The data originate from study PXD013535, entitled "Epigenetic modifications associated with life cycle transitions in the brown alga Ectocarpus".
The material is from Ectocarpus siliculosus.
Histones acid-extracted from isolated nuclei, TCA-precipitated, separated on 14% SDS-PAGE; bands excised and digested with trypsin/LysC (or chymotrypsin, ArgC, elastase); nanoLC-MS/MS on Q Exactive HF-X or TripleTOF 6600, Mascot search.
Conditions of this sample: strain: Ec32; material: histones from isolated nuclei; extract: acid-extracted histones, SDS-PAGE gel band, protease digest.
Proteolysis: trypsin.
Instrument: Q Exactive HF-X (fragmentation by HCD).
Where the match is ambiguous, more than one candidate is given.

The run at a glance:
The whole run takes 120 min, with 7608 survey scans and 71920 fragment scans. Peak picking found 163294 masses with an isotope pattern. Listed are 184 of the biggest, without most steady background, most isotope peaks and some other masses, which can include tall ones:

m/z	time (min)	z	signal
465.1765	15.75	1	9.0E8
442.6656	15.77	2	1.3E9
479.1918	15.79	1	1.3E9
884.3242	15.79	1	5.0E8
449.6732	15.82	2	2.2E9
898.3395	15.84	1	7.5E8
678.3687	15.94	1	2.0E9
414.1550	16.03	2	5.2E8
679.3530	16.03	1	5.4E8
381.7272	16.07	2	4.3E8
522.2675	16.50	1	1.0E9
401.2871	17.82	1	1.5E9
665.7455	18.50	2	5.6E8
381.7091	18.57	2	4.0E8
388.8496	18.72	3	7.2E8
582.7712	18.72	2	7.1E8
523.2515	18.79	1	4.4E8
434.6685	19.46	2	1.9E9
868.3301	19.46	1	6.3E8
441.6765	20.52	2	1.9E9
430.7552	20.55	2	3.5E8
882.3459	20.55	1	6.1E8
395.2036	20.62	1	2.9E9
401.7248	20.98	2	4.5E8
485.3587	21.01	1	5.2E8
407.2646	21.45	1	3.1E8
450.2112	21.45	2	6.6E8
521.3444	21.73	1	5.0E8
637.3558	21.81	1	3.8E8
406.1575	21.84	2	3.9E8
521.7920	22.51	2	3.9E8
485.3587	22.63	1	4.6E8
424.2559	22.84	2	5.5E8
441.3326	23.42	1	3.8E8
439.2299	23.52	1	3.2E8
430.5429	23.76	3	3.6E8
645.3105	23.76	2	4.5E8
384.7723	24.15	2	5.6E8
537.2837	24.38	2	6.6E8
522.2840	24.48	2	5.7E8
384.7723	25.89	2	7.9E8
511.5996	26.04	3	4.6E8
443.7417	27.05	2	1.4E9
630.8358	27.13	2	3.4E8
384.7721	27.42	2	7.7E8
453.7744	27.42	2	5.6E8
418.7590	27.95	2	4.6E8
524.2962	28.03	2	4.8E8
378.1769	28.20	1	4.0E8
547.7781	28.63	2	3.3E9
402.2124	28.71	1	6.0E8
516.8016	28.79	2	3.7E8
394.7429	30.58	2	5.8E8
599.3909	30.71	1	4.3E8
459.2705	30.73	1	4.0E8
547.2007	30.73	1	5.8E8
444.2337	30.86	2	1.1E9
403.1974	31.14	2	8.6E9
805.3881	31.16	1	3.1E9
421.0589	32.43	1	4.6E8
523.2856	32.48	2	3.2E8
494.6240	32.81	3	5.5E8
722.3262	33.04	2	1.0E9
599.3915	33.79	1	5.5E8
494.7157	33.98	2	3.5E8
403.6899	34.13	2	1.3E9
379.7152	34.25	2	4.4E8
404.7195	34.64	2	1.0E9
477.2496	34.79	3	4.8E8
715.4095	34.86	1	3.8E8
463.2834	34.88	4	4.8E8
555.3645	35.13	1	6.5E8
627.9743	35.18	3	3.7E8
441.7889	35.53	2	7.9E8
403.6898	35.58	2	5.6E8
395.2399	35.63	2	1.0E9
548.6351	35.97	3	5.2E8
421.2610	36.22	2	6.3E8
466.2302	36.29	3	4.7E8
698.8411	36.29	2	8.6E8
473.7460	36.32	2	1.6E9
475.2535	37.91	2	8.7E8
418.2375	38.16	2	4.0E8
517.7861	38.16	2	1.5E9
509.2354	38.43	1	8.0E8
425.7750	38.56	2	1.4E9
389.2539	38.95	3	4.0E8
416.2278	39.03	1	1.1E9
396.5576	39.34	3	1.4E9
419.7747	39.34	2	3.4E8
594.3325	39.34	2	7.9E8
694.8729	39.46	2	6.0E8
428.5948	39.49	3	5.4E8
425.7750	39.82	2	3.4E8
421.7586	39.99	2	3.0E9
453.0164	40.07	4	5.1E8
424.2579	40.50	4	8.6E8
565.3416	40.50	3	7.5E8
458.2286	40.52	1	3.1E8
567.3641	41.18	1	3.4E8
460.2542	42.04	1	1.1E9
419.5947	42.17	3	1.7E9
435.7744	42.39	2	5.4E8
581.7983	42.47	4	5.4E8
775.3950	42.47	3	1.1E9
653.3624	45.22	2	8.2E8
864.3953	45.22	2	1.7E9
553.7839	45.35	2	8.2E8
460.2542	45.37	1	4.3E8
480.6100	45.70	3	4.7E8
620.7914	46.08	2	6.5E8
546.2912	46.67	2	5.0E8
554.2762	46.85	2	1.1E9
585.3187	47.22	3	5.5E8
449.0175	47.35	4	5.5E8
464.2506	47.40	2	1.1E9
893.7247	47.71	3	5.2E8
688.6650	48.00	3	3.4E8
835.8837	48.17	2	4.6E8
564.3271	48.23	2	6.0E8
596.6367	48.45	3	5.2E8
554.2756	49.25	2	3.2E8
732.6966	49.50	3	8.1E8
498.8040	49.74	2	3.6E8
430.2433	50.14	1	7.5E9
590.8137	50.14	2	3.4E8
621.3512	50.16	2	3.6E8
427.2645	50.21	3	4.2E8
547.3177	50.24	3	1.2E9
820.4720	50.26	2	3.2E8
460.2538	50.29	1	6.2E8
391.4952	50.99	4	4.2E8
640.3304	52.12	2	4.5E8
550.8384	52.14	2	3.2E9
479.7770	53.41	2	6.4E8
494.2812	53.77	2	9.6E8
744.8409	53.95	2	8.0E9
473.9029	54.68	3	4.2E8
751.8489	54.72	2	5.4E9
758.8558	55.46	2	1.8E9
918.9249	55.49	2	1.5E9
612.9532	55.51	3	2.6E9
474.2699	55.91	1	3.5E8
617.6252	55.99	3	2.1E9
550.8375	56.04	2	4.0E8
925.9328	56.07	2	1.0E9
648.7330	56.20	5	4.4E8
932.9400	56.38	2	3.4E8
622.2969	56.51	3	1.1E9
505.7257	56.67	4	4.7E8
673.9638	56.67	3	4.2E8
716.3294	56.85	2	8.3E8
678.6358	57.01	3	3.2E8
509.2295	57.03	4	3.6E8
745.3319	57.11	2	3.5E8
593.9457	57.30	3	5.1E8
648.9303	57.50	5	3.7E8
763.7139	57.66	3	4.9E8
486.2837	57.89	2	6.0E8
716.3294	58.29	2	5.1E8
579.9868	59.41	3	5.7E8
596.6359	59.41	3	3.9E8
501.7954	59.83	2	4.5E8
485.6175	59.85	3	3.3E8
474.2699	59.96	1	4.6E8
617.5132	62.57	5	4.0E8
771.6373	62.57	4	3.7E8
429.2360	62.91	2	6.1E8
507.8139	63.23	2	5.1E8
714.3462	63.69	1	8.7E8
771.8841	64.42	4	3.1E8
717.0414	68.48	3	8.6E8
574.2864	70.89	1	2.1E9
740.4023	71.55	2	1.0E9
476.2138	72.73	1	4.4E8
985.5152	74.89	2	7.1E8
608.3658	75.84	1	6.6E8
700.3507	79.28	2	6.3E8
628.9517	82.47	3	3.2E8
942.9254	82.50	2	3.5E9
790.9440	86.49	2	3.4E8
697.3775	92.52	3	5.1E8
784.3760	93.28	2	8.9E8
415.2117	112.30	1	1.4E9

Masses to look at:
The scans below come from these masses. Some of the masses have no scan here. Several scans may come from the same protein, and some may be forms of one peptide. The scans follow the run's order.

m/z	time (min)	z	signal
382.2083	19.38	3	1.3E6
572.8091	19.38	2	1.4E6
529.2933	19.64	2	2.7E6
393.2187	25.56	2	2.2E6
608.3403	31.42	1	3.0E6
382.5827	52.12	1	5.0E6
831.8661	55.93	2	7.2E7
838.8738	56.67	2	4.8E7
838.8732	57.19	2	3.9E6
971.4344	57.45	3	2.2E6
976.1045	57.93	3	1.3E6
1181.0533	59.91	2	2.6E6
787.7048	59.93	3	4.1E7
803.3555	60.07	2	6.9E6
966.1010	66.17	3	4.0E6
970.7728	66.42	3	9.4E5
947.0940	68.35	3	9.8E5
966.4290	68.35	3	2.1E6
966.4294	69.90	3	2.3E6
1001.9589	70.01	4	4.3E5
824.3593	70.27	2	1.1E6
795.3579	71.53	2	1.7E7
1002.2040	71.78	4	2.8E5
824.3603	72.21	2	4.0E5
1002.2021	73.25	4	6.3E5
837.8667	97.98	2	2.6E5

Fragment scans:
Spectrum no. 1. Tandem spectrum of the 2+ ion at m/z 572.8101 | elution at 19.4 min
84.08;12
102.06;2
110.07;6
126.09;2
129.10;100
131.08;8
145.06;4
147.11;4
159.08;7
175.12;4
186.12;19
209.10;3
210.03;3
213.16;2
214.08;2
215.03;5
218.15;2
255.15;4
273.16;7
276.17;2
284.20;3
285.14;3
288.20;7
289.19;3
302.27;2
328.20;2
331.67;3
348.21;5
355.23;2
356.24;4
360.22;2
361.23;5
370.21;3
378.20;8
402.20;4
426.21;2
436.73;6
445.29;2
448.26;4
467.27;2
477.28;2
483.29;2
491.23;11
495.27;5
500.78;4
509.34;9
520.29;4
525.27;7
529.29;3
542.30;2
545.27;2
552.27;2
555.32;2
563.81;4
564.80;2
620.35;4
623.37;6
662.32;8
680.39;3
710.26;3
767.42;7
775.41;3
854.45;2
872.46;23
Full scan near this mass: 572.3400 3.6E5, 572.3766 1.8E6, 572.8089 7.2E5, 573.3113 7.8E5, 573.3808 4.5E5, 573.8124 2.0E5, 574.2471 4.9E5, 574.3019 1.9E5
Annotated peaks: 872.46 [y8], 84.08 [immonium K-NH3], 662.32 [y6], 378.20 [y4], 273.16 [b3], 525.27 [y5], 767.42 [b7], 110.07 [immonium H], 623.37 [int PLHFK], 436.73 [y8++], 348.21 [int PLH], 495.27 [int PLHF], 448.26 [b8++], 563.81 [precursor-H2O++], 500.78 [y9++], 520.29 [b10++], 255.15 [b3-H2O], 620.35 [b6], 145.06 [b2], 370.21 [b4], 529.29 [y10++], 331.67 [y6++], 775.41 [y7], 680.39 [int PLHFKG], 483.29 [b5], 854.45 [y8-H2O]
ID: SGKPLHFKGSS
Certainty: 99%
Source protein: Peptidyl-prolyl cis-trans isomerase (Esi_0014_0052, D8LET8)

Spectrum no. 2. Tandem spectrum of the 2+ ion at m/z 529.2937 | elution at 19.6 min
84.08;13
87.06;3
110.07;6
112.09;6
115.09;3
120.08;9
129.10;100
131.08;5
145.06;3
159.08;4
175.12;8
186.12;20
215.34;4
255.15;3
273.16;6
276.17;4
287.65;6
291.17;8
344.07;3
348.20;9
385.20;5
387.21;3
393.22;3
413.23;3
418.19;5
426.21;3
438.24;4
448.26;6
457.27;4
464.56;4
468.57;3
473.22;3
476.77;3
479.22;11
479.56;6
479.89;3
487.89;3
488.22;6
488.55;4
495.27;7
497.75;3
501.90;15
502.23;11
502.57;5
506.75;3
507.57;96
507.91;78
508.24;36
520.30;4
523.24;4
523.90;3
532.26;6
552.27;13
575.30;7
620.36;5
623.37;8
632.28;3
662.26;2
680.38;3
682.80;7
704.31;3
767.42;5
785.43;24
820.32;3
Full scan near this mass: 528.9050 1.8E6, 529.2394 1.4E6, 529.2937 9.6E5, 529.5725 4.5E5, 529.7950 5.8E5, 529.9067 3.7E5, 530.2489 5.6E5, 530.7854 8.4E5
Compared with scan 1, this peptide measures about 87.03 Da lighter. Shared peaks include scan 1's b2, b3, b6, b7 and b8++. Shifted by that mass, divided by the ion's charge: scan 1's b10++ to 476.77 (b9++ here), y4 to 291.17 (y3 here), y5 to 438.24 (y4 here), y6 to 575.30 (y5 here), y8 to 785.43 (y7 here).
Annotated peaks: 785.43 [y7], 84.08 [immonium K-NH3], 120.08 [immonium F], 291.17 [y3], 575.30 [y5], 448.26 [b8++], 273.16 [b3], 110.07 [immonium H], 767.42 [b7], 620.36 [b6], 438.24 [y4], 457.27 [y8++], 145.06 [b2], 393.22 [y7++], 476.77 [b9++], 255.15 [b3-H2O]
ID: SGKPLHFKGS
Certainty: 99%
Source protein: Peptidyl-prolyl cis-trans isomerase (Esi_0014_0052, D8LET8)

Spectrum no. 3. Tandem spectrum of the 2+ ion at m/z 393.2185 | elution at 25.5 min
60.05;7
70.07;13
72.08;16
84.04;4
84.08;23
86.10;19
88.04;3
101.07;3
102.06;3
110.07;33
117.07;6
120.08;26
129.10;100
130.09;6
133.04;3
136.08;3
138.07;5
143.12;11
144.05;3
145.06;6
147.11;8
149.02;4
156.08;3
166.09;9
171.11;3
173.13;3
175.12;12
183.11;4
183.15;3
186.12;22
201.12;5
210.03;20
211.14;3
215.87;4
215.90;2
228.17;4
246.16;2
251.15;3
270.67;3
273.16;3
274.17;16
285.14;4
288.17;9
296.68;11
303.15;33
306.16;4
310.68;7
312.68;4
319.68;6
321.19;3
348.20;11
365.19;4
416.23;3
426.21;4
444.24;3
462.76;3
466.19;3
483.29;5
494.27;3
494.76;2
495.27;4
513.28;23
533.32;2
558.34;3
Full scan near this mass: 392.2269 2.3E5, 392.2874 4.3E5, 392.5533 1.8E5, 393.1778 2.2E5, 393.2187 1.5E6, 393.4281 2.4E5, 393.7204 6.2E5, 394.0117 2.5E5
Against scan 2, the neutral mass is about 272.15 Da lighter. Recurring here: that scan's b2 and b3. Moved by the same mass, divided by the ion's charge: scan 2's y4 to 166.09 (y1 here), y5 to 303.15 (y2 here), y7 to 513.28 (y4 here), y8++ to 321.19 (y5++ here).
Annotated peaks: 110.07 [immonium H], 303.15 [y2], 120.08 [immonium F], 84.08 [immonium K-NH3], 513.28 [y4], 86.10 [immonium L/I], 70.07 [immonium P], 348.20 [int PLH], 166.09 [y1], 310.68 [b6++], 60.05 [a1], 117.07 [a2], 145.06 [b2], 483.29 [b5], 285.14 [y2-H2O], 312.68 [y5-NH3++], 321.19 [y5++], 273.16 [b3], 416.23 [y3]
ID: SGKPLHF
Certainty: 95%
Source protein: Peptidyl-prolyl cis-trans isomerase (Esi_0014_0052, D8LET8)

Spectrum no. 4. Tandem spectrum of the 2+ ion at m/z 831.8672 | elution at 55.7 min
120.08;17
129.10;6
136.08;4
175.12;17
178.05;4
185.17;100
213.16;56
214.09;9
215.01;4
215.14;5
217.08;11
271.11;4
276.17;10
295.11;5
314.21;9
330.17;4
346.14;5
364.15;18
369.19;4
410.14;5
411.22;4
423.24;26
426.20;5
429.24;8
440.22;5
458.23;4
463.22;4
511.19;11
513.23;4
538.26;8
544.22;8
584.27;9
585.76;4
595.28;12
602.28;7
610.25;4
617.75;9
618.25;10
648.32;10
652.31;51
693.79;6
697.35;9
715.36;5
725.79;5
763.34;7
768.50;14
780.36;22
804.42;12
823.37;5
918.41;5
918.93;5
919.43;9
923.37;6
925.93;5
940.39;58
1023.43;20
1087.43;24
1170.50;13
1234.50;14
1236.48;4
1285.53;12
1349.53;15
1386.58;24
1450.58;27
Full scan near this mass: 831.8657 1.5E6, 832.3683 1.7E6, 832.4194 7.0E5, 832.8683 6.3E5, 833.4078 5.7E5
Annotated peaks: 185.17 [a2], 940.39 [y8], 213.16 [b2], 652.31 [y6], 1450.58 [y12], 423.24 [y3], 1386.58 [y12-CH4SO], 1087.43 [y9], 780.36 [y7], 1023.43 [y9-CH4SO], 364.15 [int TDF], 175.12 [y1], 120.08 [immonium F], 1349.53 [y11], 1234.50 [y10], 1170.50 [y10-CH4SO], 595.28 [y5], 1285.53 [y11-CH4SO], 511.19 [int TDFM(ox)], 217.08 [int TD], 276.17 [y2], 618.25 [y10++ 13C], 617.75 [y10++], 314.21 [b3], 429.24 [b4], 544.22 [y9++], 538.26 [y4], 763.34 [y7-NH3], 693.79 [y12-CH4SO++], 923.37 [y8-NH3], 295.11 [int FM(ox)], 410.14 [int DFM(ox)], 215.14 [int IT], 725.79 [y12++], 346.14 [int TDF-H2O], 585.76 [y10-CH4SO++], 330.17 [int ITD], 411.22 [b4-H2O]
ID: VITDFM(ox)C(cam)QGGDFTR
Certainty: 99%
Source protein: Peptidyl-prolyl cis-trans isomerase (Esi_0014_0052, D8LET8)

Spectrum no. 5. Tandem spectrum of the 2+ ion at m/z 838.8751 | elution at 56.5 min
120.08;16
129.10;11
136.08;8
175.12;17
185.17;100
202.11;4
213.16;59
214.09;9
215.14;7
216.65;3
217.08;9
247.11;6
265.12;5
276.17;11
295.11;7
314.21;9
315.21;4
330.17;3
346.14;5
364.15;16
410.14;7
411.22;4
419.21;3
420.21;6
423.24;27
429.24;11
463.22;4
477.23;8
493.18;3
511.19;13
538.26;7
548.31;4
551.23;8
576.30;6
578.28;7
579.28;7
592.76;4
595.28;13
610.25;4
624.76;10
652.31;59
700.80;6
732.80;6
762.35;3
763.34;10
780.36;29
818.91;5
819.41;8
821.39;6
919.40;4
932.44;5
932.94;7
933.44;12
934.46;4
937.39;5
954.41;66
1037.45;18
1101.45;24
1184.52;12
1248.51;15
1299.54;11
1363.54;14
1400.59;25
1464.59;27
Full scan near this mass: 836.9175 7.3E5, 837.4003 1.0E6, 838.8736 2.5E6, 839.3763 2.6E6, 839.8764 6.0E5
Against scan 4, this peptide measures about 14.02 Da heavier. Shared peaks include scan 4's b2, b3, b4, y1, y2 and y3. Moved by the same mass, divided by the ion's charge: scan 4's y8 to 954.41, y9 to 1101.45, y9++ to 551.23, y10 to 1248.51, y10++ to 624.76.
Annotated peaks: 185.17 [a2], 954.41 [y8], 213.16 [b2], 423.24 [y3], 1464.59 [y12], 1400.59 [y12-CH4SO], 1101.45 [y9], 1037.45 [y9-CH4SO], 175.12 [y1], 364.15 [int TDF], 120.08 [immonium F], 1248.51 [y10], 1363.54 [y11], 511.19 [int TDFM(ox)], 1184.52 [y10-CH4SO], 1299.54 [y11-CH4SO], 276.17 [y2], 429.24 [b4], 624.76 [y10++], 314.21 [b3], 217.08 [int TD], 551.23 [y9++], 477.23 [int ITDF], 215.14 [int IT], 295.11 [int FM(ox)], 410.14 [int DFM(ox)], 700.80 [y12-CH4SO++], 732.80 [y12++], 346.14 [int TDF-H2O], 937.39 [y8-NH3], 592.76 [y10-CH4SO++], 411.22 [b4-H2O], 330.17 [int ITD]
ID: VITDFM(ox)C(cam)QGGD(me)FTR
Certainty: 85%
Source protein: Peptidyl-prolyl cis-trans isomerase (Esi_0014_0052, D8LET8)

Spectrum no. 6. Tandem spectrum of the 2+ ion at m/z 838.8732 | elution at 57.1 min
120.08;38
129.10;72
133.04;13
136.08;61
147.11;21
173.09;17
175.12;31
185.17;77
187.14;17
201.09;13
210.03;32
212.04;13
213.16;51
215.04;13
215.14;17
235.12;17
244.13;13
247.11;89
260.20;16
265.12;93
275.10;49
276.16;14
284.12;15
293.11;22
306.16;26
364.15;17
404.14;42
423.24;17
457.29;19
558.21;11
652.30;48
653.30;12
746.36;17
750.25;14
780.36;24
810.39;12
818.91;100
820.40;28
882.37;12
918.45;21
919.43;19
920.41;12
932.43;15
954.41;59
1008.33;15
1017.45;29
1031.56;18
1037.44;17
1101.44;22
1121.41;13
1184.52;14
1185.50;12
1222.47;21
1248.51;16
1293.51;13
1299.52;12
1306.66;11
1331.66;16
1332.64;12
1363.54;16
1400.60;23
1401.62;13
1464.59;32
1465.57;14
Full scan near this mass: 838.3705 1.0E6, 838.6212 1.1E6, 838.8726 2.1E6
Against scan 4, the neutral mass is about 14.01 Da heavier. Recurring here: that scan's b2, y1, y2, y3, y6 and y7. Shifted by that mass: scan 4's y8 to 954.41, y9 to 1101.44, y10 to 1248.51, y11 to 1363.54, y12 to 1464.59.
Annotated peaks: 185.17 [a2], 954.41 [y8], 213.16 [b2], 652.30 [y6], 120.08 [immonium F], 1464.59 [y12], 175.12 [y1], 780.36 [y7], 1400.60 [y12-CH4SO], 1101.44 [y9], 364.15 [int TDF], 1037.44 [y9-CH4SO], 423.24 [y3], 1248.51 [y10], 1363.54 [y11], 276.16 [y2], 1184.52 [y10-CH4SO]
ID: VITDFM(ox)C(pam)QGGDFTR
Certainty: 90%
Source protein: Peptidyl-prolyl cis-trans isomerase (Esi_0014_0052, D8LET8)

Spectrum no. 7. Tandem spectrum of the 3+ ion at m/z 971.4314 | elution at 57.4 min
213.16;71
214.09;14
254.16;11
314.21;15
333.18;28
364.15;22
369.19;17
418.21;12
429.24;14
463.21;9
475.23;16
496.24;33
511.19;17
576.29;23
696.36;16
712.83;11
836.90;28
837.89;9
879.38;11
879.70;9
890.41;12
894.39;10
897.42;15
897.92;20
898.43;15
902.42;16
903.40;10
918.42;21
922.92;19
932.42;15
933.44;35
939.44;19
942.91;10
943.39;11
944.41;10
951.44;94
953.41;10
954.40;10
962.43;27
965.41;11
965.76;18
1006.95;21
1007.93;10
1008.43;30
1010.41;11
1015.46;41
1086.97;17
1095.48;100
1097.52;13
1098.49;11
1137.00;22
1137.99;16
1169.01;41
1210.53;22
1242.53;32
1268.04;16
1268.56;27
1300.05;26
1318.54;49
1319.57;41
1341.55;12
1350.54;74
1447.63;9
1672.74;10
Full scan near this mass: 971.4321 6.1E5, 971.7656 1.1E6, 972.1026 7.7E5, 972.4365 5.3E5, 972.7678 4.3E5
Relative to scan 4, the neutral mass is about 1249.55 Da heavier. Shared peaks include that scan's b2, b3 and b4. Shifted by that mass, divided by the ion's charge: that scan's y9++ to 1169.01 (y22++ here), y10++ to 1242.53 (y23++ here).
Annotated peaks: 1095.48 [y21++], 951.44 [y19++], 213.16 [b2], 1169.01 [y22++], 1015.46 [y20++], 496.24 [y4], 1242.53 [y23++], 333.18 [y3], 836.90 [y16++], 1300.05 [y24++], 1137.00 [y22-CH4SO++], 1210.53 [y23-CH4SO++], 364.15 [int TDF], 939.44 [y9], 922.92 [y18++], 965.76 [precursor-NH3+++], 1086.97 [y21-NH3++], 511.19 [int TDFM(ox)], 1268.04 [y24-CH4SO++], 696.36 [y6], 314.21 [b3], 429.24 [b4], 1097.52 [y11], 1341.55 [y25-H2O++]
ID: VITDFM(ox)C(cam)QGGDFTRGNGTGGESIYGEK
Certainty: 99%
Source protein: Peptidyl-prolyl cis-trans isomerase (Esi_0014_0052, D8LET8)

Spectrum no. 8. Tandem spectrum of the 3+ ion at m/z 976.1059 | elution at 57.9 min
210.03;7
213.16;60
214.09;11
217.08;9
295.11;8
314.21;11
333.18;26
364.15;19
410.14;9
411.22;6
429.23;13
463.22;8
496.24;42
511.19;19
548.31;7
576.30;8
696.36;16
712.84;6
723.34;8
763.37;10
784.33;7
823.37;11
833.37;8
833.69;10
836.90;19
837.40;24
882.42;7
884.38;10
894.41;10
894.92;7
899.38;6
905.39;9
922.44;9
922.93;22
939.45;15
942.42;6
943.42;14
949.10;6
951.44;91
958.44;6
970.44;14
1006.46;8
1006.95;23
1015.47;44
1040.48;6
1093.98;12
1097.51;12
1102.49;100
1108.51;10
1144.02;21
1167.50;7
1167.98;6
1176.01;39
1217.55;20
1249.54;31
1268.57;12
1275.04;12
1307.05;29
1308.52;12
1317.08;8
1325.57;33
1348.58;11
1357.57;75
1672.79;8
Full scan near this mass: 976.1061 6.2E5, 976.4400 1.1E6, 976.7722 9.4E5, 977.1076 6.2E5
Against scan 7, the neutral mass is about 14.02 Da heavier. Shared peaks include scan 7's b3, b4, y3, y4, y6, y9, y11 and y16++. Moved by the same mass, divided by the ion's charge: scan 7's y19++ to 958.44, y21++ to 1102.49, y22++ to 1176.01, y23++ to 1249.54, y24++ to 1307.05.
Annotated peaks: 1102.49 [y21++], 1357.57 [y25++], 213.16 [b2], 496.24 [y4], 1176.01 [y22++], 1325.57 [y25-CH4SO++], 1249.54 [y23++], 1307.05 [y24++], 333.18 [y3], 837.40 [y16++ 13C], 1217.55 [y23-CH4SO++], 836.90 [y16++], 364.15 [int TDF], 511.19 [int TDFM(ox)], 696.36 [y6], 939.45 [y9], 970.44 [precursor-NH3+++], 429.23 [b4], 1268.57 [y13], 1093.98 [y21-NH3++], 1097.51 [y11], 314.21 [b3], 1348.58 [y25-H2O++], 763.37 [y15++], 217.08 [int TD], 905.39 [y25+++], 410.14 [int DFM(ox)], 463.22 [int IYGE], 295.11 [int FM(ox)], 1672.79 [y16], 1317.08 [b25-H2O++], 576.30 [b5], 723.34 [b6], 1167.50 [y22-NH3++], 882.42 [y8], 548.31 [a5], 1040.48 [y10], 712.84 [y14++], 411.22 [b4-H2O], 958.44 [y19++]
ID: VITDFM(ox)C(cam)QGGD(me)FTRGNGTGGESIYGEK
Certainty: 65%
Other possibilities: VITDFM(ox)C(cam)QGGDFTR(me)GNGTGGESIYGEK (30%)
The peaks do not settle the modification site.
Source protein: Peptidyl-prolyl cis-trans isomerase (Esi_0014_0052, D8LET8)

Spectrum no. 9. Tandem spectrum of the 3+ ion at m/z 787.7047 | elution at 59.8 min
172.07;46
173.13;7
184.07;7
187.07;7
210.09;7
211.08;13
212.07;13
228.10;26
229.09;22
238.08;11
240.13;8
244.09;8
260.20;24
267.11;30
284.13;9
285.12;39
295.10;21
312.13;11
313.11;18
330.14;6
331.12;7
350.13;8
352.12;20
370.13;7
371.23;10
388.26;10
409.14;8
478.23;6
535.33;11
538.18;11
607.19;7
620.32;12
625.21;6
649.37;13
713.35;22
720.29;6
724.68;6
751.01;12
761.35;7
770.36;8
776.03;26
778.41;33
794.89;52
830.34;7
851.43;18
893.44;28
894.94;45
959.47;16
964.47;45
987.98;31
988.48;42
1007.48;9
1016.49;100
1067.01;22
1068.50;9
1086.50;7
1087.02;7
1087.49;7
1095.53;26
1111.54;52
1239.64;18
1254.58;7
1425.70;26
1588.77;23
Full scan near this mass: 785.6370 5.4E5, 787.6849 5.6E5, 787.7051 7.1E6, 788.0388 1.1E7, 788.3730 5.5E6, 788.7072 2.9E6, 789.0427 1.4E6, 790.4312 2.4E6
Annotated peaks: 1016.49 [y18++], 1111.54 [y9], 794.89 [y13++], 172.07 [b2], 894.94 [y15++], 964.47 [y8], 988.48 [y17++ 13C], 778.41 [y6], 987.98 [y17++], 893.44 [y7], 1095.53 [y20++], 1425.70 [y12], 260.20 [y2], 1588.77 [y13], 1067.01 [y19++], 229.09 [b3], 713.35 [y12++], 313.11 [b4-NH3], 851.43 [y14++], 1239.64 [y10], 959.47 [y16++], 212.07 [b3-NH3], 211.08 [b3-H2O], 649.37 [y5], 620.32 [y10++], 312.13 [b4-H2O], 535.33 [y4], 388.26 [y3], 371.23 [y3-NH3], 1007.48 [y18-H2O++], 350.13 [int YGE], 244.09 [int EN], 370.13 [b5-NH3], 331.12 [int GGES], 187.07 [int GE], 330.14 [b4]
ID: GNGTGGESIYGEKFADENFQLK
Certainty: 99%
Source protein: Peptidyl-prolyl cis-trans isomerase (Esi_0014_0052, D8LET8)

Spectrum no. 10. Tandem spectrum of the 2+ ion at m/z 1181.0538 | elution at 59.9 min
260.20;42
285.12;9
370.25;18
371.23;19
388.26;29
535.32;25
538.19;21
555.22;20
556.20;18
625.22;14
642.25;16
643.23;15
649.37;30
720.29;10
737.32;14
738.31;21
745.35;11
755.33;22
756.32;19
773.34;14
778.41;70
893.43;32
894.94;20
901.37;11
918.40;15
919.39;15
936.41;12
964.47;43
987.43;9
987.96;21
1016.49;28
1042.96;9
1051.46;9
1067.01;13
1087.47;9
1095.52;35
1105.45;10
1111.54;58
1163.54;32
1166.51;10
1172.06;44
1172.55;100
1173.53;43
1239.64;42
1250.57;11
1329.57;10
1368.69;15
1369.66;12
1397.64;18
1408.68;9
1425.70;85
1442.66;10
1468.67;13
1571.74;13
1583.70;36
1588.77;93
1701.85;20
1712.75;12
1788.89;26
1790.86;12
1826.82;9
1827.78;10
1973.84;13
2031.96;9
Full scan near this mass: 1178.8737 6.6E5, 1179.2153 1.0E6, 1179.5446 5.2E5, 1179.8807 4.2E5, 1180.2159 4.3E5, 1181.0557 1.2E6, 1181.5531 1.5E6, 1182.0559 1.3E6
Same neutral mass as scan 9, at another charge and at about the same time. The peaks in common include that scan's y9, y10, y12, y13, y15++, y18++, y19++ and y20++.
Annotated peaks: 1172.55 [precursor-NH3++], 1588.77 [y13], 1425.70 [y12], 778.41 [y6], 1111.54 [y9], 964.47 [y8], 1239.64 [y10], 260.20 [y2], 1583.70 [b16], 1095.52 [y20++], 893.43 [y7], 649.37 [y5], 388.26 [y3], 1016.49 [y18++], 1788.89 [y15], 535.32 [y4], 755.33 [b9-H2O], 894.94 [y15++], 555.22 [b7-H2O], 1701.85 [y14], 371.23 [y3-NH3], 756.32 [b9-NH3], 370.25 [y3-H2O], 1397.64 [b14], 556.20 [b7-NH3], 642.25 [b8-H2O], 918.40 [b10-H2O], 1368.69 [y11], 643.23 [b8-NH3], 773.34 [b9], 1468.67 [b15], 1571.74 [y13-NH3], 1973.84 [b19], 1067.01 [y19++], 936.41 [b10], 1712.75 [b17], 745.35 [a9], 1250.57 [b13], 1105.45 [b12-NH3], 987.43 [b19++], 1408.68 [y12-NH3], 1042.96 [b20-NH3++], 2031.96 [y18], 1051.46 [b20++]
ID: GNGTGGESIYGEKFADENFQLK
Certainty: 99%
Source protein: Peptidyl-prolyl cis-trans isomerase (Esi_0014_0052, D8LET8)

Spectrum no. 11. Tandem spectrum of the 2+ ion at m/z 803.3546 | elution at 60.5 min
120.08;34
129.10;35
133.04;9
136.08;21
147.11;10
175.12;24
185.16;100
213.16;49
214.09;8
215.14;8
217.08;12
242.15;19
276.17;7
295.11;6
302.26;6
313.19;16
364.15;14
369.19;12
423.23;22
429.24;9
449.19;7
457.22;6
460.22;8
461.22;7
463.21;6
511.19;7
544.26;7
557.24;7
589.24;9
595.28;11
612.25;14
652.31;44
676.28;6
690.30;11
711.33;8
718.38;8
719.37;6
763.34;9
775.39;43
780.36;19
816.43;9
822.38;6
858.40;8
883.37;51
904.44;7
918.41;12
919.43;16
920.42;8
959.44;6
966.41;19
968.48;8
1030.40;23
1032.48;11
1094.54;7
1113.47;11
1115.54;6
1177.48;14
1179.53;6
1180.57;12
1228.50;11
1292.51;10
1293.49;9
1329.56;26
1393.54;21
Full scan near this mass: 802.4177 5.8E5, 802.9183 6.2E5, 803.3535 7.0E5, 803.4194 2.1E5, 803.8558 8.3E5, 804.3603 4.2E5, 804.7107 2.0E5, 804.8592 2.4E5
Against scan 4, the neutral mass is about 57.03 Da lighter. Recurring here: that scan's b2, b4, y1, y2, y3, y5, y6 and y7. Shifted by that mass, divided by the ion's charge: scan 4's y8 to 883.37, y9 to 1030.40, y10 to 1177.48, y10++ to 589.24, y11 to 1292.51.
Annotated peaks: 185.16 [a2], 883.37 [y8], 213.16 [b2], 652.31 [y6], 120.08 [immonium F], 1329.56 [y12-CH4SO], 175.12 [y1], 1030.40 [y9], 423.23 [y3], 1393.54 [y12], 780.36 [y7], 966.41 [y9-CH4SO], 1177.48 [y10], 364.15 [int TDF], 217.08 [int TD], 1228.50 [y11-CH4SO], 1113.47 [y10-CH4SO], 595.28 [y5], 1292.51 [y11], 763.34 [y7-NH3], 429.24 [b4], 589.24 [y10++], 215.14 [int IT], 276.17 [y2], 557.24 [y10-CH4SO++], 511.19 [int TDFM(ox)], 295.11 [int FM(ox)]
ID: VITDFM(ox)CQGGDFTR
Certainty: 99%
Source protein: Peptidyl-prolyl cis-trans isomerase (Esi_0014_0052, D8LET8)

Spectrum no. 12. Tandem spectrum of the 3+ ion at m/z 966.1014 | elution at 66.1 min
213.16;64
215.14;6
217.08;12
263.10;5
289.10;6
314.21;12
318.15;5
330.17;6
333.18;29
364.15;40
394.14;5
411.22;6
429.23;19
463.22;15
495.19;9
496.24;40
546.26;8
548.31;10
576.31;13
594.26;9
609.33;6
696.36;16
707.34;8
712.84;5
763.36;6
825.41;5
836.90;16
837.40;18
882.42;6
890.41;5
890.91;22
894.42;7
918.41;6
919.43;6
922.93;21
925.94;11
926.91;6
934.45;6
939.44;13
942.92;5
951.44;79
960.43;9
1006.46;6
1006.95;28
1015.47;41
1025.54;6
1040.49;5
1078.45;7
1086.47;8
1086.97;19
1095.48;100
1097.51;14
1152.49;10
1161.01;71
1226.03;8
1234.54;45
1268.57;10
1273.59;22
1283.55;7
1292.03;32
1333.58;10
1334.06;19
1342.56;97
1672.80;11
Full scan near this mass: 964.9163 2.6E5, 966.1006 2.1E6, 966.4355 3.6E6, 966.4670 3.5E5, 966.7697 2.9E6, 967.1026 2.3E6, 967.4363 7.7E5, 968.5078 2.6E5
Compared with scan 7, this peptide measures about 15.99 Da lighter. Shared peaks include that scan's y6, y9, y11, y16++, y18++, y19++, y20++ and y21++. Moved by the same mass, divided by the ion's charge: scan 7's y22++ to 1161.01, y23++ to 1234.54, y24++ to 1292.03.
Annotated peaks: 1095.48 [y21++], 1342.56 [y25++], 951.44 [y19++], 1161.01 [y22++], 213.16 [b2], 1234.54 [y23++], 1015.47 [y20++], 364.15 [int TDF], 496.24 [y4], 1292.03 [y24++], 333.18 [y3], 1006.95 [y20-NH3++], 922.93 [y18++], 1086.97 [y21-NH3++], 429.23 [b4], 1334.06 [y25-NH3++], 837.40 [y16++ 13C], 696.36 [y6], 836.90 [y16++], 463.22 [int IYGE], 1097.51 [y11], 939.44 [y9], 576.31 [b5], 217.08 [int TD], 314.21 [b3], 1672.80 [y16], 1268.57 [y13], 1152.49 [y22-NH3++], 1333.58 [y25-H2O++], 548.31 [a5], 960.43 [precursor-NH3+++], 495.19 [int TDFM], 707.34 [b6], 1086.47 [y21-H2O++], 1226.03 [y23-NH3++], 1283.55 [y24-NH3++], 894.42 [y17++], 763.36 [y15++], 215.14 [int IT], 882.42 [y8], 411.22 [b4-H2O], 609.33 [y5], 1006.46 [y20-H2O++], 330.17 [int ITD], 289.10 [int C(cam)Q], 942.92 [y19-NH3++], 712.84 [y14++], 1040.49 [y10], 394.14 [int DFM], 825.41 [y7], 263.10 [int DF]
ID: VITDFMC(cam)QGGDFTRGNGTGGESIYGEK
Certainty: 99%
Source protein: Peptidyl-prolyl cis-trans isomerase (Esi_0014_0052, D8LET8)

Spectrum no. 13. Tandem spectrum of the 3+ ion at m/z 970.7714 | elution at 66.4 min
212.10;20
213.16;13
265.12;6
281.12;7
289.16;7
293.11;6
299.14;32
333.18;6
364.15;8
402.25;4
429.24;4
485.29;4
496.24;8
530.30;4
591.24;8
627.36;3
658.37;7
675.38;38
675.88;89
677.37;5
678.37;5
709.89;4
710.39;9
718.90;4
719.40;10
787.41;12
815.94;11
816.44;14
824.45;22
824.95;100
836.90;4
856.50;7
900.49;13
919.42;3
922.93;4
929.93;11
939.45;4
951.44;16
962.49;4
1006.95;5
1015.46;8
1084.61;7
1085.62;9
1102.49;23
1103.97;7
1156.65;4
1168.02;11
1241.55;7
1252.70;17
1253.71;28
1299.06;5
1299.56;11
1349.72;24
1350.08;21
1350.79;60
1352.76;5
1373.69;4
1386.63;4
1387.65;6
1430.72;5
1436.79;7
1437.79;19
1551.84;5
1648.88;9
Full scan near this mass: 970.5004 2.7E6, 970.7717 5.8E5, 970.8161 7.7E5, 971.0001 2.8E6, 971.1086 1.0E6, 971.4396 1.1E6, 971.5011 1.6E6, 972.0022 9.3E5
Compared with scan 12, this peptide measures about 14.01 Da heavier. Shared peaks include scan 12's b2, b4, y3, y4 and y9. Shifted by that mass, divided by the ion's charge: scan 12's y18++ to 929.93, y21++ to 1102.49, y22++ to 1168.02, y23++ to 1241.55, y24++ to 1299.06.
Annotated peaks: 1102.49 [y21++], 213.16 [b2], 929.93 [y18++], 1299.56 [y24++ 13C], 1168.02 [y22++], 496.24 [y4], 1241.55 [y23++], 333.18 [y3], 1299.06 [y24++], 429.24 [b4], 939.45 [y9]
ID: VITDFMC(cam)QGGDFTR(me)GNGTGGESIYGEK
Certainty: 90%
Source protein: Peptidyl-prolyl cis-trans isomerase (Esi_0014_0052, D8LET8)
Another precursor seems to contribute: YEPNSPPALALEQQINR/2 at m/z 970.50, with 289.16 [y2], 293.11 [b2], 402.25 [y3], 530.30 [y4], 591.24 [b5], 658.37 [y5], 787.41 [y6], 900.49 [y7], 1084.61 [y9], 1252.70 [y11], 1436.79 [y13]

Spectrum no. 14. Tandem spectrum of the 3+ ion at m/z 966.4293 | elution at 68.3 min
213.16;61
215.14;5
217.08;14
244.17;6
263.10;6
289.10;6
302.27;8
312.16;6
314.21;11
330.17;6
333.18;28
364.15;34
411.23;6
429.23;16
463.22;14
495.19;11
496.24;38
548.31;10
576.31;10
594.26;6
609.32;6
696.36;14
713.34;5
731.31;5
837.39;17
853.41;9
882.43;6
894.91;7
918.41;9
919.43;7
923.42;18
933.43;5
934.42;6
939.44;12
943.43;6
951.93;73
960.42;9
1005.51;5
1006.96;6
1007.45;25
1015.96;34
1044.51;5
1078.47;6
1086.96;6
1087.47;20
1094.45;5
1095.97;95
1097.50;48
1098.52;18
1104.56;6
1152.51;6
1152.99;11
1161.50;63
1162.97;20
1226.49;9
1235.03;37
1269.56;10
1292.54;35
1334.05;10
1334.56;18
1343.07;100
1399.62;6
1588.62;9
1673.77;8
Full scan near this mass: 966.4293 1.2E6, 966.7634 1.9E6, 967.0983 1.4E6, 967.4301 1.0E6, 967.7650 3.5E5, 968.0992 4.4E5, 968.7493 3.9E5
Against scan 12, this peptide measures about 0.98 Da heavier. Shared peaks include scan 12's b4, b5, y3, y4, y5, y6, y8 and y9. Shifted by that mass, divided by the ion's charge: that scan's y13 to 1269.56, y14++ to 713.34, y16 to 1673.77, y16++ to 837.39, y17++ to 894.91.
Annotated peaks: 1343.07 [y25++], 1095.97 [y21++], 951.93 [y19++], 1161.50 [y22++], 213.16 [b2], 496.24 [y4], 1235.03 [y23++], 1292.54 [y24++], 364.15 [int TDF], 1015.96 [y20++], 333.18 [y3], 1007.45 [y20-NH3++], 1087.47 [y21-NH3++], 923.42 [y18++], 1334.56 [y25-NH3++], 837.39 [y16++], 429.23 [b4], 696.36 [y6], 463.22 [int IYGE], 217.08 [int TD], 939.44 [y9], 1152.99 [y22-NH3++], 495.19 [int TDFM], 314.21 [b3], 576.31 [b5], 548.31 [a5], 1269.56 [y13], 1334.05 [y25-H2O++], 960.42 [precursor-H2O+++], 1673.77 [y16], 894.91 [y17++], 609.32 [y5], 411.23 [b4-H2O], 289.10 [int C(cam)Q], 1399.62 [y26++], 1006.96 [y20-H2O++], 882.43 [y8], 263.10 [int DF], 312.16 [int ITD-H2O], 330.17 [int ITD], 1086.96 [y21-H2O++], 215.14 [int IT], 713.34 [y14++]
ID: VITDFMC(cam)QGGDFTRGN(deam)GTGGESIYGEK
Certainty: 98%
Source protein: Peptidyl-prolyl cis-trans isomerase (Esi_0014_0052, D8LET8)

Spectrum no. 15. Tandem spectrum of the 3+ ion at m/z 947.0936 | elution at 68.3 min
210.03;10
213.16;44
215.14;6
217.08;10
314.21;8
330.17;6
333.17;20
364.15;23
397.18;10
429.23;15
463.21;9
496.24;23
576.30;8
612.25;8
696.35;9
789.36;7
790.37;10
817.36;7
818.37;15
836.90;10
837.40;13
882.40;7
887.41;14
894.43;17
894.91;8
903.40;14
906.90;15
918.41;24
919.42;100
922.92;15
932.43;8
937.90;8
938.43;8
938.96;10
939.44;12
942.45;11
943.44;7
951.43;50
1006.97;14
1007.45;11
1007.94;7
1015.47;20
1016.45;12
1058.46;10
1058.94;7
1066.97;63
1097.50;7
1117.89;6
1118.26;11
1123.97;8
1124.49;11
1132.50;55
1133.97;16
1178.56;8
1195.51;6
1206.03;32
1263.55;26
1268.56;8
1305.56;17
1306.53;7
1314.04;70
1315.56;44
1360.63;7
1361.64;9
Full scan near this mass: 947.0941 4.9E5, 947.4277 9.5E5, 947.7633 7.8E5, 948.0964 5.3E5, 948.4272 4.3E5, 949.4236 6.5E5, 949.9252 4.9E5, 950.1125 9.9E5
Compared with scan 12, the neutral mass is about 57.02 Da lighter. Shared peaks include that scan's y9, y11, y13, y16++, y17++, y18++, y19++ and y20++. Moved by the same mass, divided by the ion's charge: scan 12's y21++ to 1066.97, y22++ to 1132.50, y23++ to 1206.03, y24++ to 1263.55, y25++ to 1314.04.
Annotated peaks: 1314.04 [y25++], 1066.97 [y21++], 1132.50 [y22++], 951.43 [y19++], 213.16 [b2], 1206.03 [y23++], 1263.55 [y24++], 496.24 [y4], 364.15 [int TDF], 1015.47 [y20++], 333.17 [y3], 894.43 [y17++], 1305.56 [y25-NH3++], 429.23 [b4], 922.92 [y18++], 1006.97 [y20-NH3++], 837.40 [y16++ 13C], 939.44 [y9], 836.90 [y16++], 1058.46 [y21-NH3++], 217.08 [int TD], 696.35 [y6], 1123.97 [y22-NH3++], 576.30 [b5], 1268.56 [y13], 938.43 [b8], 314.21 [b3], 1097.50 [y11], 1007.94 [b20++], 330.17 [int ITD], 215.14 [int IT]
ID: VITDFMCQGGDFTRGNGTGGESIYGEK
Certainty: 99%
Source protein: Peptidyl-prolyl cis-trans isomerase (Esi_0014_0052, D8LET8)

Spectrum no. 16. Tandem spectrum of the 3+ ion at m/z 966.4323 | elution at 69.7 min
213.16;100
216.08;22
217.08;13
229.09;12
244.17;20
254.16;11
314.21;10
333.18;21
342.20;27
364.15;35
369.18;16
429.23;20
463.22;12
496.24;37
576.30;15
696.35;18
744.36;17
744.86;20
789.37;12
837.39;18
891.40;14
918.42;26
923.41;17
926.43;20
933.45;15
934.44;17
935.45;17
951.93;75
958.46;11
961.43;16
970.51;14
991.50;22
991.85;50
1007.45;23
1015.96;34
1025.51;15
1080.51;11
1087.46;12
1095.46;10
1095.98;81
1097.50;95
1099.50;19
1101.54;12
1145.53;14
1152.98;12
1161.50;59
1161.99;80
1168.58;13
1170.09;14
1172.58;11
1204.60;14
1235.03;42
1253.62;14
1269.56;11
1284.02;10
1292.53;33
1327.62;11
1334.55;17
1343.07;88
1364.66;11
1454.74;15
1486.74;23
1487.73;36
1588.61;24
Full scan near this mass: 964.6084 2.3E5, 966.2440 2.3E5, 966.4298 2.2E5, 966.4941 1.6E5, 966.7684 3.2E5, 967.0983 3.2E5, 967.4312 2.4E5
Same precursor as scan 14. The peaks in common include that scan's y18++, y19++, y20++, y21++, y22++, y23++, y24++ and y25++.
Annotated peaks: 213.16 [b2], 1097.50 [y11], 1343.07 [y25++], 1095.98 [y21++], 951.93 [y19++], 1161.50 [y22++], 1235.03 [y23++], 496.24 [y4], 364.15 [int TDF], 1015.96 [y20++], 1292.53 [y24++], 1007.45 [y20-NH3++], 333.18 [y3], 429.23 [b4], 696.35 [y6], 837.39 [y16++], 923.41 [y18++], 1334.55 [y25-NH3++], 576.30 [b5], 217.08 [int TD], 1152.98 [y22-NH3++], 1087.46 [y21-NH3++], 463.22 [int IYGE], 1269.56 [y13], 1284.02 [y24-NH3++], 314.21 [b3]
ID: VITDFMC(cam)QGGDFTRGN(deam)GTGGESIYGEK
Certainty: 95%
Source protein: Peptidyl-prolyl cis-trans isomerase (Esi_0014_0052, D8LET8)

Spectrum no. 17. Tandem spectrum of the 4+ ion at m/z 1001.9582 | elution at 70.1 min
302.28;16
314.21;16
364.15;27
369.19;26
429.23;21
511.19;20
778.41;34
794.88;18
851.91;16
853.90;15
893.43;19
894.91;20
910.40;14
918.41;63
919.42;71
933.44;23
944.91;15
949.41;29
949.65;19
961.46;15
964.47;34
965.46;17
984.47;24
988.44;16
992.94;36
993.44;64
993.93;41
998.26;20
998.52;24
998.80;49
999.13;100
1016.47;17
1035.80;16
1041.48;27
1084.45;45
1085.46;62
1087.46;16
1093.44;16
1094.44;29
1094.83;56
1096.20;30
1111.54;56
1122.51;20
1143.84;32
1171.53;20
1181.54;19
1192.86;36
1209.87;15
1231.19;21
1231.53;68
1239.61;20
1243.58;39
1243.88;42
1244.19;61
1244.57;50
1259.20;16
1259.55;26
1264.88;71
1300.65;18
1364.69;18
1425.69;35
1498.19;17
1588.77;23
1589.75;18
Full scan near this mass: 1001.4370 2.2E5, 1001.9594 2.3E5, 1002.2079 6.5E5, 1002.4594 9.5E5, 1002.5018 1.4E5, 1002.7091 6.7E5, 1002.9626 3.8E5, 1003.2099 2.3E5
Compared with scan 7, this peptide measures about 1092.53 Da heavier. Recurring here: that scan's b3 and b4. Shifted by that mass: that scan's y3 to 1425.69 (y12 here), y4 to 1588.77 (y13 here).
Annotated peaks: 999.13 [y28+++ 13C], 1264.88 [y34+++], 1231.53 [y33+++ 13C], 1111.54 [y9], 1094.83 [y30+++], 998.80 [y28+++], 1192.86 [y32+++], 1425.69 [y12], 964.47 [y8], 778.41 [y6], 1143.84 [y31+++], 364.15 [int TDF], 1041.48 [y29+++], 1588.77 [y13], 1231.19 [y33+++], 429.23 [b4], 1239.61 [y10], 511.19 [int TDFM(ox)], 893.43 [y7], 1300.65 [y24-H2O++], 794.88 [y13++], 1016.47 [y18++], 314.21 [b3]
ID: VITDFM(ox)C(cam)QGGDFTRGNGTGGESIYGEKFADENFQLK
Certainty: 90%
Source protein: Peptidyl-prolyl cis-trans isomerase (Esi_0014_0052, D8LET8)

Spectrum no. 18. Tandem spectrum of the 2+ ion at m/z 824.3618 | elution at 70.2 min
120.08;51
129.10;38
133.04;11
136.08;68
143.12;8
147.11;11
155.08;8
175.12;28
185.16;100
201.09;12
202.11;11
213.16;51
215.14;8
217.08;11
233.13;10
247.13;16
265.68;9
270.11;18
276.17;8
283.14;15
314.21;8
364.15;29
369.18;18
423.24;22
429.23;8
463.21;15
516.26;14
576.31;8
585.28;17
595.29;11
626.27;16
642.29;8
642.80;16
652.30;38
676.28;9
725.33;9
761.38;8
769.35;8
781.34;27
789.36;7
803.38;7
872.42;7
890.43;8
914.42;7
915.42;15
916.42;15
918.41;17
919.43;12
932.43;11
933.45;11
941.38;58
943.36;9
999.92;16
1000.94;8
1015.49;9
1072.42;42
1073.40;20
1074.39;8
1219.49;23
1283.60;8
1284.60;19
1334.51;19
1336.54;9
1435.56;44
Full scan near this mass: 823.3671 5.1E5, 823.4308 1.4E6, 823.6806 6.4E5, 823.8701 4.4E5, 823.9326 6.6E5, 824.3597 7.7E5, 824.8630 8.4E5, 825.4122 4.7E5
Compared with scan 14, this peptide measures about 1249.56 Da lighter. The peaks in common include that scan's b2, b3, b4 and b5.
Annotated peaks: 185.16 [a2], 941.38 [y8], 213.16 [b2], 120.08 [immonium F], 1435.56 [y12], 1072.42 [y9], 652.30 [y6], 364.15 [int TDF], 175.12 [y1], 781.34 [y7], 1219.49 [y10], 423.24 [y3], 1334.51 [y11], 595.29 [y5], 217.08 [int TD], 133.04 [immonium C(cam)], 429.23 [b4], 314.21 [b3], 215.14 [int IT], 276.17 [y2], 576.31 [b5]
ID: VITDFMC(cam)Q(deam)GGDFTR
Certainty: 99%
Source protein: Peptidyl-prolyl cis-trans isomerase (Esi_0014_0052, D8LET8)

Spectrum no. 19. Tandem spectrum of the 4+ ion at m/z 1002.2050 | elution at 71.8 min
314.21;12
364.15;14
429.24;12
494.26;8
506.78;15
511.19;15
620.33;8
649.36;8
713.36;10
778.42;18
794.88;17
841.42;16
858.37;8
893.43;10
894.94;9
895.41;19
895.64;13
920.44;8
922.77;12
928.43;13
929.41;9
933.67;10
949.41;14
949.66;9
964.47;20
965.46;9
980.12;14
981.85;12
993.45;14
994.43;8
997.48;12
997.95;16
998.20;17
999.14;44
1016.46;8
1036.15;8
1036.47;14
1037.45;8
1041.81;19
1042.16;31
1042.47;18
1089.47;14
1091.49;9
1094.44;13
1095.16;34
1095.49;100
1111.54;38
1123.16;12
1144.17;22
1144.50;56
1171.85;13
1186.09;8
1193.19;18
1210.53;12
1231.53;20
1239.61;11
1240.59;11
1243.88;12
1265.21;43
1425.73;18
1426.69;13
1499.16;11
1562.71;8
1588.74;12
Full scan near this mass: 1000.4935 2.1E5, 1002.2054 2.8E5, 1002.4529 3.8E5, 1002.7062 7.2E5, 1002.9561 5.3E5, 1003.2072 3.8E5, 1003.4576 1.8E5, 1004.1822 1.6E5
Compared with scan 17, the neutral mass is about 0.99 Da heavier. Recurring here: scan 17's b3, b4, y6, y7, y8, y9, y13 and y13++. Shifted by that mass, divided by the ion's charge: scan 17's y28+++ to 999.14, y29+++ to 1041.81, y30+++ to 1095.16, y31+++ to 1144.17, y32+++ to 1193.19.
Annotated peaks: 1095.49 [y30+++ 13C], 1144.50 [y21-NH3++], 999.14 [y28+++], 1265.21 [y34+++], 1111.54 [y9], 1095.16 [y30+++], 1144.17 [y31+++], 964.47 [y8], 1231.53 [y33+++], 1041.81 [y29+++], 778.42 [y6], 1193.19 [y32+++], 998.20 [precursor-NH3++++ 13C], 794.88 [y13++], 997.95 [precursor-NH3++++], 511.19 [int TDFM(ox)], 980.12 [y27+++], 364.15 [int TDF], 314.21 [b3], 922.77 [y25+++], 429.24 [b4], 1588.74 [y13], 893.43 [y7], 713.36 [y12++], 894.94 [y15++], 620.33 [y10++], 649.36 [y5]
ID: VITDFM(ox)C(cam)QGGDFTRGN(deam)GTGGESIYGEKFADENFQLK
Certainty: 75%
Other possibilities: VITDFM(ox)C(cam)QGGDFTRGNGTGGESIYGEKFADENFQLK at M+1 (10%); VITDFM(ox)C(cam)Q(deam)GGDFTRGNGTGGESIYGEKFADENFQLK (10%)
Source protein: Peptidyl-prolyl cis-trans isomerase (Esi_0014_0052, D8LET8)

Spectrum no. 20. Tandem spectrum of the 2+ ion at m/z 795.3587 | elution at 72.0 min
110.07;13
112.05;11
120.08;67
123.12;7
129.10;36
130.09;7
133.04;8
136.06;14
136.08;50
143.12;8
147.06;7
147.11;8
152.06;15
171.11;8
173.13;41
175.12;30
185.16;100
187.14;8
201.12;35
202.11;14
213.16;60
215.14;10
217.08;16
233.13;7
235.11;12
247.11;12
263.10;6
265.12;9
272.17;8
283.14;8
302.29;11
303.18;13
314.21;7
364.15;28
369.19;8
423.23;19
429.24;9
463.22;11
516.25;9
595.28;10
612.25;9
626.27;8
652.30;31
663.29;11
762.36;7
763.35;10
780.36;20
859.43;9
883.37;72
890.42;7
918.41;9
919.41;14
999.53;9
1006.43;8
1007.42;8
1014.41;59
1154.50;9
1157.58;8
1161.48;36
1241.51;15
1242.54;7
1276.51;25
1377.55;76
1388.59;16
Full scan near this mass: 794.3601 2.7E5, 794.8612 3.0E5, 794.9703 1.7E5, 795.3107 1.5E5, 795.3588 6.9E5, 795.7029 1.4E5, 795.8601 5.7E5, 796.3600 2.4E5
Against scan 11, this peptide measures about 15.99 Da lighter. Shared peaks include scan 11's b2, b4, y1, y3, y5, y6, y7 and y8. Moved by the same mass: scan 11's y9 to 1014.41, y10 to 1161.48, y11 to 1276.51, y12 to 1377.55.
Annotated peaks: 185.16 [a2], 1377.55 [y12], 883.37 [y8], 120.08 [immonium F], 213.16 [b2], 1014.41 [y9], 1161.48 [y10], 652.30 [y6], 175.12 [y1], 364.15 [int TDF], 1276.51 [y11], 780.36 [y7], 423.23 [y3], 217.08 [int TD], 235.11 [int DF-CO], 595.28 [y5], 215.14 [int IT], 429.24 [b4], 187.14 [int IT-CO], 762.36 [y7-H2O], 314.21 [b3], 263.10 [int DF]
ID: VITDFMCQGGDFTR
Certainty: 99%
Source protein: Peptidyl-prolyl cis-trans isomerase (Esi_0014_0052, D8LET8)

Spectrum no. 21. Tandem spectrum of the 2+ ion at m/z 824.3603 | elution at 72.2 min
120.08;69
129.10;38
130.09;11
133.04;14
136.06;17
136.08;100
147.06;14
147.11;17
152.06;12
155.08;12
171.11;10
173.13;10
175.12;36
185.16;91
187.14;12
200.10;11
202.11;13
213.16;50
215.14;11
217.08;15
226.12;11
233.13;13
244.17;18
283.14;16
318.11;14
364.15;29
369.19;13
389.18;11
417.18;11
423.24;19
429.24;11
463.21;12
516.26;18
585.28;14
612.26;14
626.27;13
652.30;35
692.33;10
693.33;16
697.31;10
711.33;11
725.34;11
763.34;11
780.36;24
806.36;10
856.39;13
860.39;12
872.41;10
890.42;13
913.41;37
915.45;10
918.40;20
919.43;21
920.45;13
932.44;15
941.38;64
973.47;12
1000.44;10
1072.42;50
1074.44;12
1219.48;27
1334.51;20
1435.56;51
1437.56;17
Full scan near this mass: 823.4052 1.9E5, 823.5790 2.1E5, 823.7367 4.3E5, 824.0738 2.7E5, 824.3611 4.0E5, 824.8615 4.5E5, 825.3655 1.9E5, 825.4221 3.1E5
Same precursor as scan 18, but 2 min later. Shared peaks include that scan's y1, y3, y6, y8, y9, y10, y11 and y12.
Annotated peaks: 185.16 [a2], 120.08 [immonium F], 941.38 [y8], 1435.56 [y12], 1072.42 [y9], 213.16 [b2], 175.12 [y1], 652.30 [y6], 364.15 [int TDF], 1219.48 [y10], 1334.51 [y11], 423.24 [y3], 133.04 [immonium C(cam)], 429.24 [b4], 763.34 [y7-H2O]
ID: VITDFMC(cam)Q(deam)GGDFTR
Certainty: 99%
Source protein: Peptidyl-prolyl cis-trans isomerase (Esi_0014_0052, D8LET8)

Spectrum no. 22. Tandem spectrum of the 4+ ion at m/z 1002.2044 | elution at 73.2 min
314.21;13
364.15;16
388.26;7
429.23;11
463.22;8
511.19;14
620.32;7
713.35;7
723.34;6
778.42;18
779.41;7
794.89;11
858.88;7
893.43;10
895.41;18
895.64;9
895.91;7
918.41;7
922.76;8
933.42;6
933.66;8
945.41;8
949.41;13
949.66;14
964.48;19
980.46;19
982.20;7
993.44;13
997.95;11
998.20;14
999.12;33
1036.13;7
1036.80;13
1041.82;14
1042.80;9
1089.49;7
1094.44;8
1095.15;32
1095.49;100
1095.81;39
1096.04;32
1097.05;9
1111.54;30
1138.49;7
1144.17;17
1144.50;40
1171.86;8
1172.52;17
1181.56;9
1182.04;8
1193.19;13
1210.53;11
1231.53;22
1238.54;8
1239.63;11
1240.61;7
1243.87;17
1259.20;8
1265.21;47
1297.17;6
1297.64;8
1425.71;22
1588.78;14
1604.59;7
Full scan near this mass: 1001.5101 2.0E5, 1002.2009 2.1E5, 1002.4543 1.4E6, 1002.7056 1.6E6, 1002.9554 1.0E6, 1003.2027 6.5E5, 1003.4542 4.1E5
Against scan 17, the neutral mass is about 0.98 Da heavier. The peaks in common include that scan's y6, y7, y8, y9, y10, y12, y13 and y13++. Shifted by that mass, divided by the ion's charge: that scan's y28+++ to 999.12, y29+++ to 1041.82, y30+++ to 1095.15, y31+++ to 1144.17, y32+++ to 1193.19.
Annotated peaks: 1095.49 [y30+++ 13C], 1265.21 [y34+++], 1144.50 [y31+++ 13C], 999.12 [y28+++], 1095.15 [y30+++], 1111.54 [y9], 1425.71 [y12], 1231.53 [y33+++], 964.48 [y8], 778.42 [y6], 1172.52 [y22-H2O++], 1144.17 [y31+++], 364.15 [int TDF], 1588.78 [y13], 511.19 [int TDFM(ox)], 998.20 [precursor-NH3++++ 13C], 1041.82 [y29+++], 314.21 [b3], 1193.19 [y32+++], 997.95 [precursor-NH3++++], 794.89 [y13++], 429.23 [b4], 1239.63 [y10], 893.43 [y7], 1181.56 [y22++], 463.22 [int IYGE], 922.76 [y25+++], 713.35 [y12++], 620.32 [y10++], 388.26 [y3], 723.34 [b6]
ID: VITDFM(ox)C(cam)QGGDFTRGN(deam)GTGGESIYGEKFADENFQLK
Certainty: 65%
Other possibilities: VITDFM(ox)C(cam)Q(deam)GGDFTRGNGTGGESIYGEKFADENFQLK (5%)
The peaks do not settle the modification site.
Source protein: Peptidyl-prolyl cis-trans isomerase (Esi_0014_0052, D8LET8), if the peptide is right

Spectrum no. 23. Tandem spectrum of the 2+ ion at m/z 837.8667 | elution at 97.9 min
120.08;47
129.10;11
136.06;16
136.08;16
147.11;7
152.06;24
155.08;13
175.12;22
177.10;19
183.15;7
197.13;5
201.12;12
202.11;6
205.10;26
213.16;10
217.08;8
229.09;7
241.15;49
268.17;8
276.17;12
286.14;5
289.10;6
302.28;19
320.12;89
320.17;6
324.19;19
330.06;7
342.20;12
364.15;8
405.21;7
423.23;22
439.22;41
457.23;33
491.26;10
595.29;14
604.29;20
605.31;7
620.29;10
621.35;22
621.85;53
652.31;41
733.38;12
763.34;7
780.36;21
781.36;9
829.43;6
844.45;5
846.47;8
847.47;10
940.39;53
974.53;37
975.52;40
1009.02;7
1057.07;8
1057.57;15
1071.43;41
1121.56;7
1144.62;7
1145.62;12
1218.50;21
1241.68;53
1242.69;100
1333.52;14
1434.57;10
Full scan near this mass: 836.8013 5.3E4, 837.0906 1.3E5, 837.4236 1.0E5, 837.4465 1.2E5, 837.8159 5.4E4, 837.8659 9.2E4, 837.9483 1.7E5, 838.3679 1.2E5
Against scan 20, this peptide measures about 85.02 Da heavier. Shared peaks include scan 20's y1, y3, y5, y6 and y7.
Annotated peaks: 320.12 [int GDF], 940.39 [y8], 241.15 [b2], 120.08 [immonium F], 652.31 [y6], 1071.43 [y9], 439.22 [b4-H2O], 457.23 [b4], 175.12 [y1], 423.23 [y3], 780.36 [y7], 1218.50 [y10], 604.29 [b5], 324.19 [b3-H2O], 1333.52 [y11], 595.29 [y5], 342.20 [b3], 276.17 [y2], 1434.57 [y12], 213.16 [a2], 364.15 [int TDF], 763.34 [y7-NH3]
ID: (fo)-VITDFMC(cam)QGGDFTR
Certainty: 90%
Source protein: Peptidyl-prolyl cis-trans isomerase (Esi_0014_0052, D8LET8)

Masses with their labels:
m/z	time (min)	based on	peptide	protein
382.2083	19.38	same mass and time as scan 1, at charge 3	SGKPLHFKGSS	Peptidyl-prolyl cis-trans isomerase (D8LET8)
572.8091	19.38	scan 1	SGKPLHFKGSS	Peptidyl-prolyl cis-trans isomerase (D8LET8)
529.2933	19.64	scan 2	SGKPLHFKGS	Peptidyl-prolyl cis-trans isomerase (D8LET8)
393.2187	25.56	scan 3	SGKPLHF	Peptidyl-prolyl cis-trans isomerase (D8LET8)
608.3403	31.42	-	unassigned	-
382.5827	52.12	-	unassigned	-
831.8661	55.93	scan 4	VITDFM(ox)C(cam)QGGDFTR	Peptidyl-prolyl cis-trans isomerase (D8LET8)
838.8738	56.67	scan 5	VITDFM(ox)C(cam)QGGD(me)FTR	Peptidyl-prolyl cis-trans isomerase (D8LET8)
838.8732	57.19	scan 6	VITDFM(ox)C(pam)QGGDFTR	Peptidyl-prolyl cis-trans isomerase (D8LET8)
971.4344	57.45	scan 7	VITDFM(ox)C(cam)QGGDFTRGNGTGGESIYGEK	Peptidyl-prolyl cis-trans isomerase (D8LET8)
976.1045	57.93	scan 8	VITDFM(ox)C(cam)QGGD(me)FTRGNGTGGESIYGEK (site uncertain)	Peptidyl-prolyl cis-trans isomerase (D8LET8)
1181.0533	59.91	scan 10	GNGTGGESIYGEKFADENFQLK	Peptidyl-prolyl cis-trans isomerase (D8LET8)
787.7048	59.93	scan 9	GNGTGGESIYGEKFADENFQLK	Peptidyl-prolyl cis-trans isomerase (D8LET8)
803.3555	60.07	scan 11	VITDFM(ox)CQGGDFTR	Peptidyl-prolyl cis-trans isomerase (D8LET8)
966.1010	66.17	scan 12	VITDFMC(cam)QGGDFTRGNGTGGESIYGEK	Peptidyl-prolyl cis-trans isomerase (D8LET8)
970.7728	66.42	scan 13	VITDFMC(cam)QGGDFTR(me)GNGTGGESIYGEK	Peptidyl-prolyl cis-trans isomerase (D8LET8)
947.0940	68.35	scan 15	VITDFMCQGGDFTRGNGTGGESIYGEK	Peptidyl-prolyl cis-trans isomerase (D8LET8)
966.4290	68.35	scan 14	VITDFMC(cam)QGGDFTRGN(deam)GTGGESIYGEK	Peptidyl-prolyl cis-trans isomerase (D8LET8)
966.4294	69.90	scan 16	VITDFMC(cam)QGGDFTRGN(deam)GTGGESIYGEK	Peptidyl-prolyl cis-trans isomerase (D8LET8)
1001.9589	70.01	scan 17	VITDFM(ox)C(cam)QGGDFTRGNGTGGESIYGEKFADENFQLK	Peptidyl-prolyl cis-trans isomerase (D8LET8)
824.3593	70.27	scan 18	VITDFMC(cam)Q(deam)GGDFTR	Peptidyl-prolyl cis-trans isomerase (D8LET8)
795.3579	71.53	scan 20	VITDFMCQGGDFTR	Peptidyl-prolyl cis-trans isomerase (D8LET8)
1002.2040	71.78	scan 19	VITDFM(ox)C(cam)QGGDFTRGN(deam)GTGGESIYGEKFADENFQLK (modification uncertain)	Peptidyl-prolyl cis-trans isomerase (D8LET8)
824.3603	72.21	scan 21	VITDFMC(cam)Q(deam)GGDFTR	Peptidyl-prolyl cis-trans isomerase (D8LET8)
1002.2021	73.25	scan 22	VITDFM(ox)C(cam)QGGDFTRGN(deam)GTGGESIYGEKFADENFQLK (uncertain)	Peptidyl-prolyl cis-trans isomerase (D8LET8), if the peptide is right
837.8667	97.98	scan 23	(fo)-VITDFMC(cam)QGGDFTR	Peptidyl-prolyl cis-trans isomerase (D8LET8)

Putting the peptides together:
- Scans 1, 2, 3, 4, 5, 6, 7, 8, 9, 10, 11, 12, 13, 14, 15, 16, 17, 18, 19, 20, 21 and 23: 7 peptides of Peptidyl-prolyl cis-trans isomerase (Esi_0014_0052, D8LET8). These scans cover residues 49-59 and 63-98 of its 172 residues. Scan 22 may belong here too.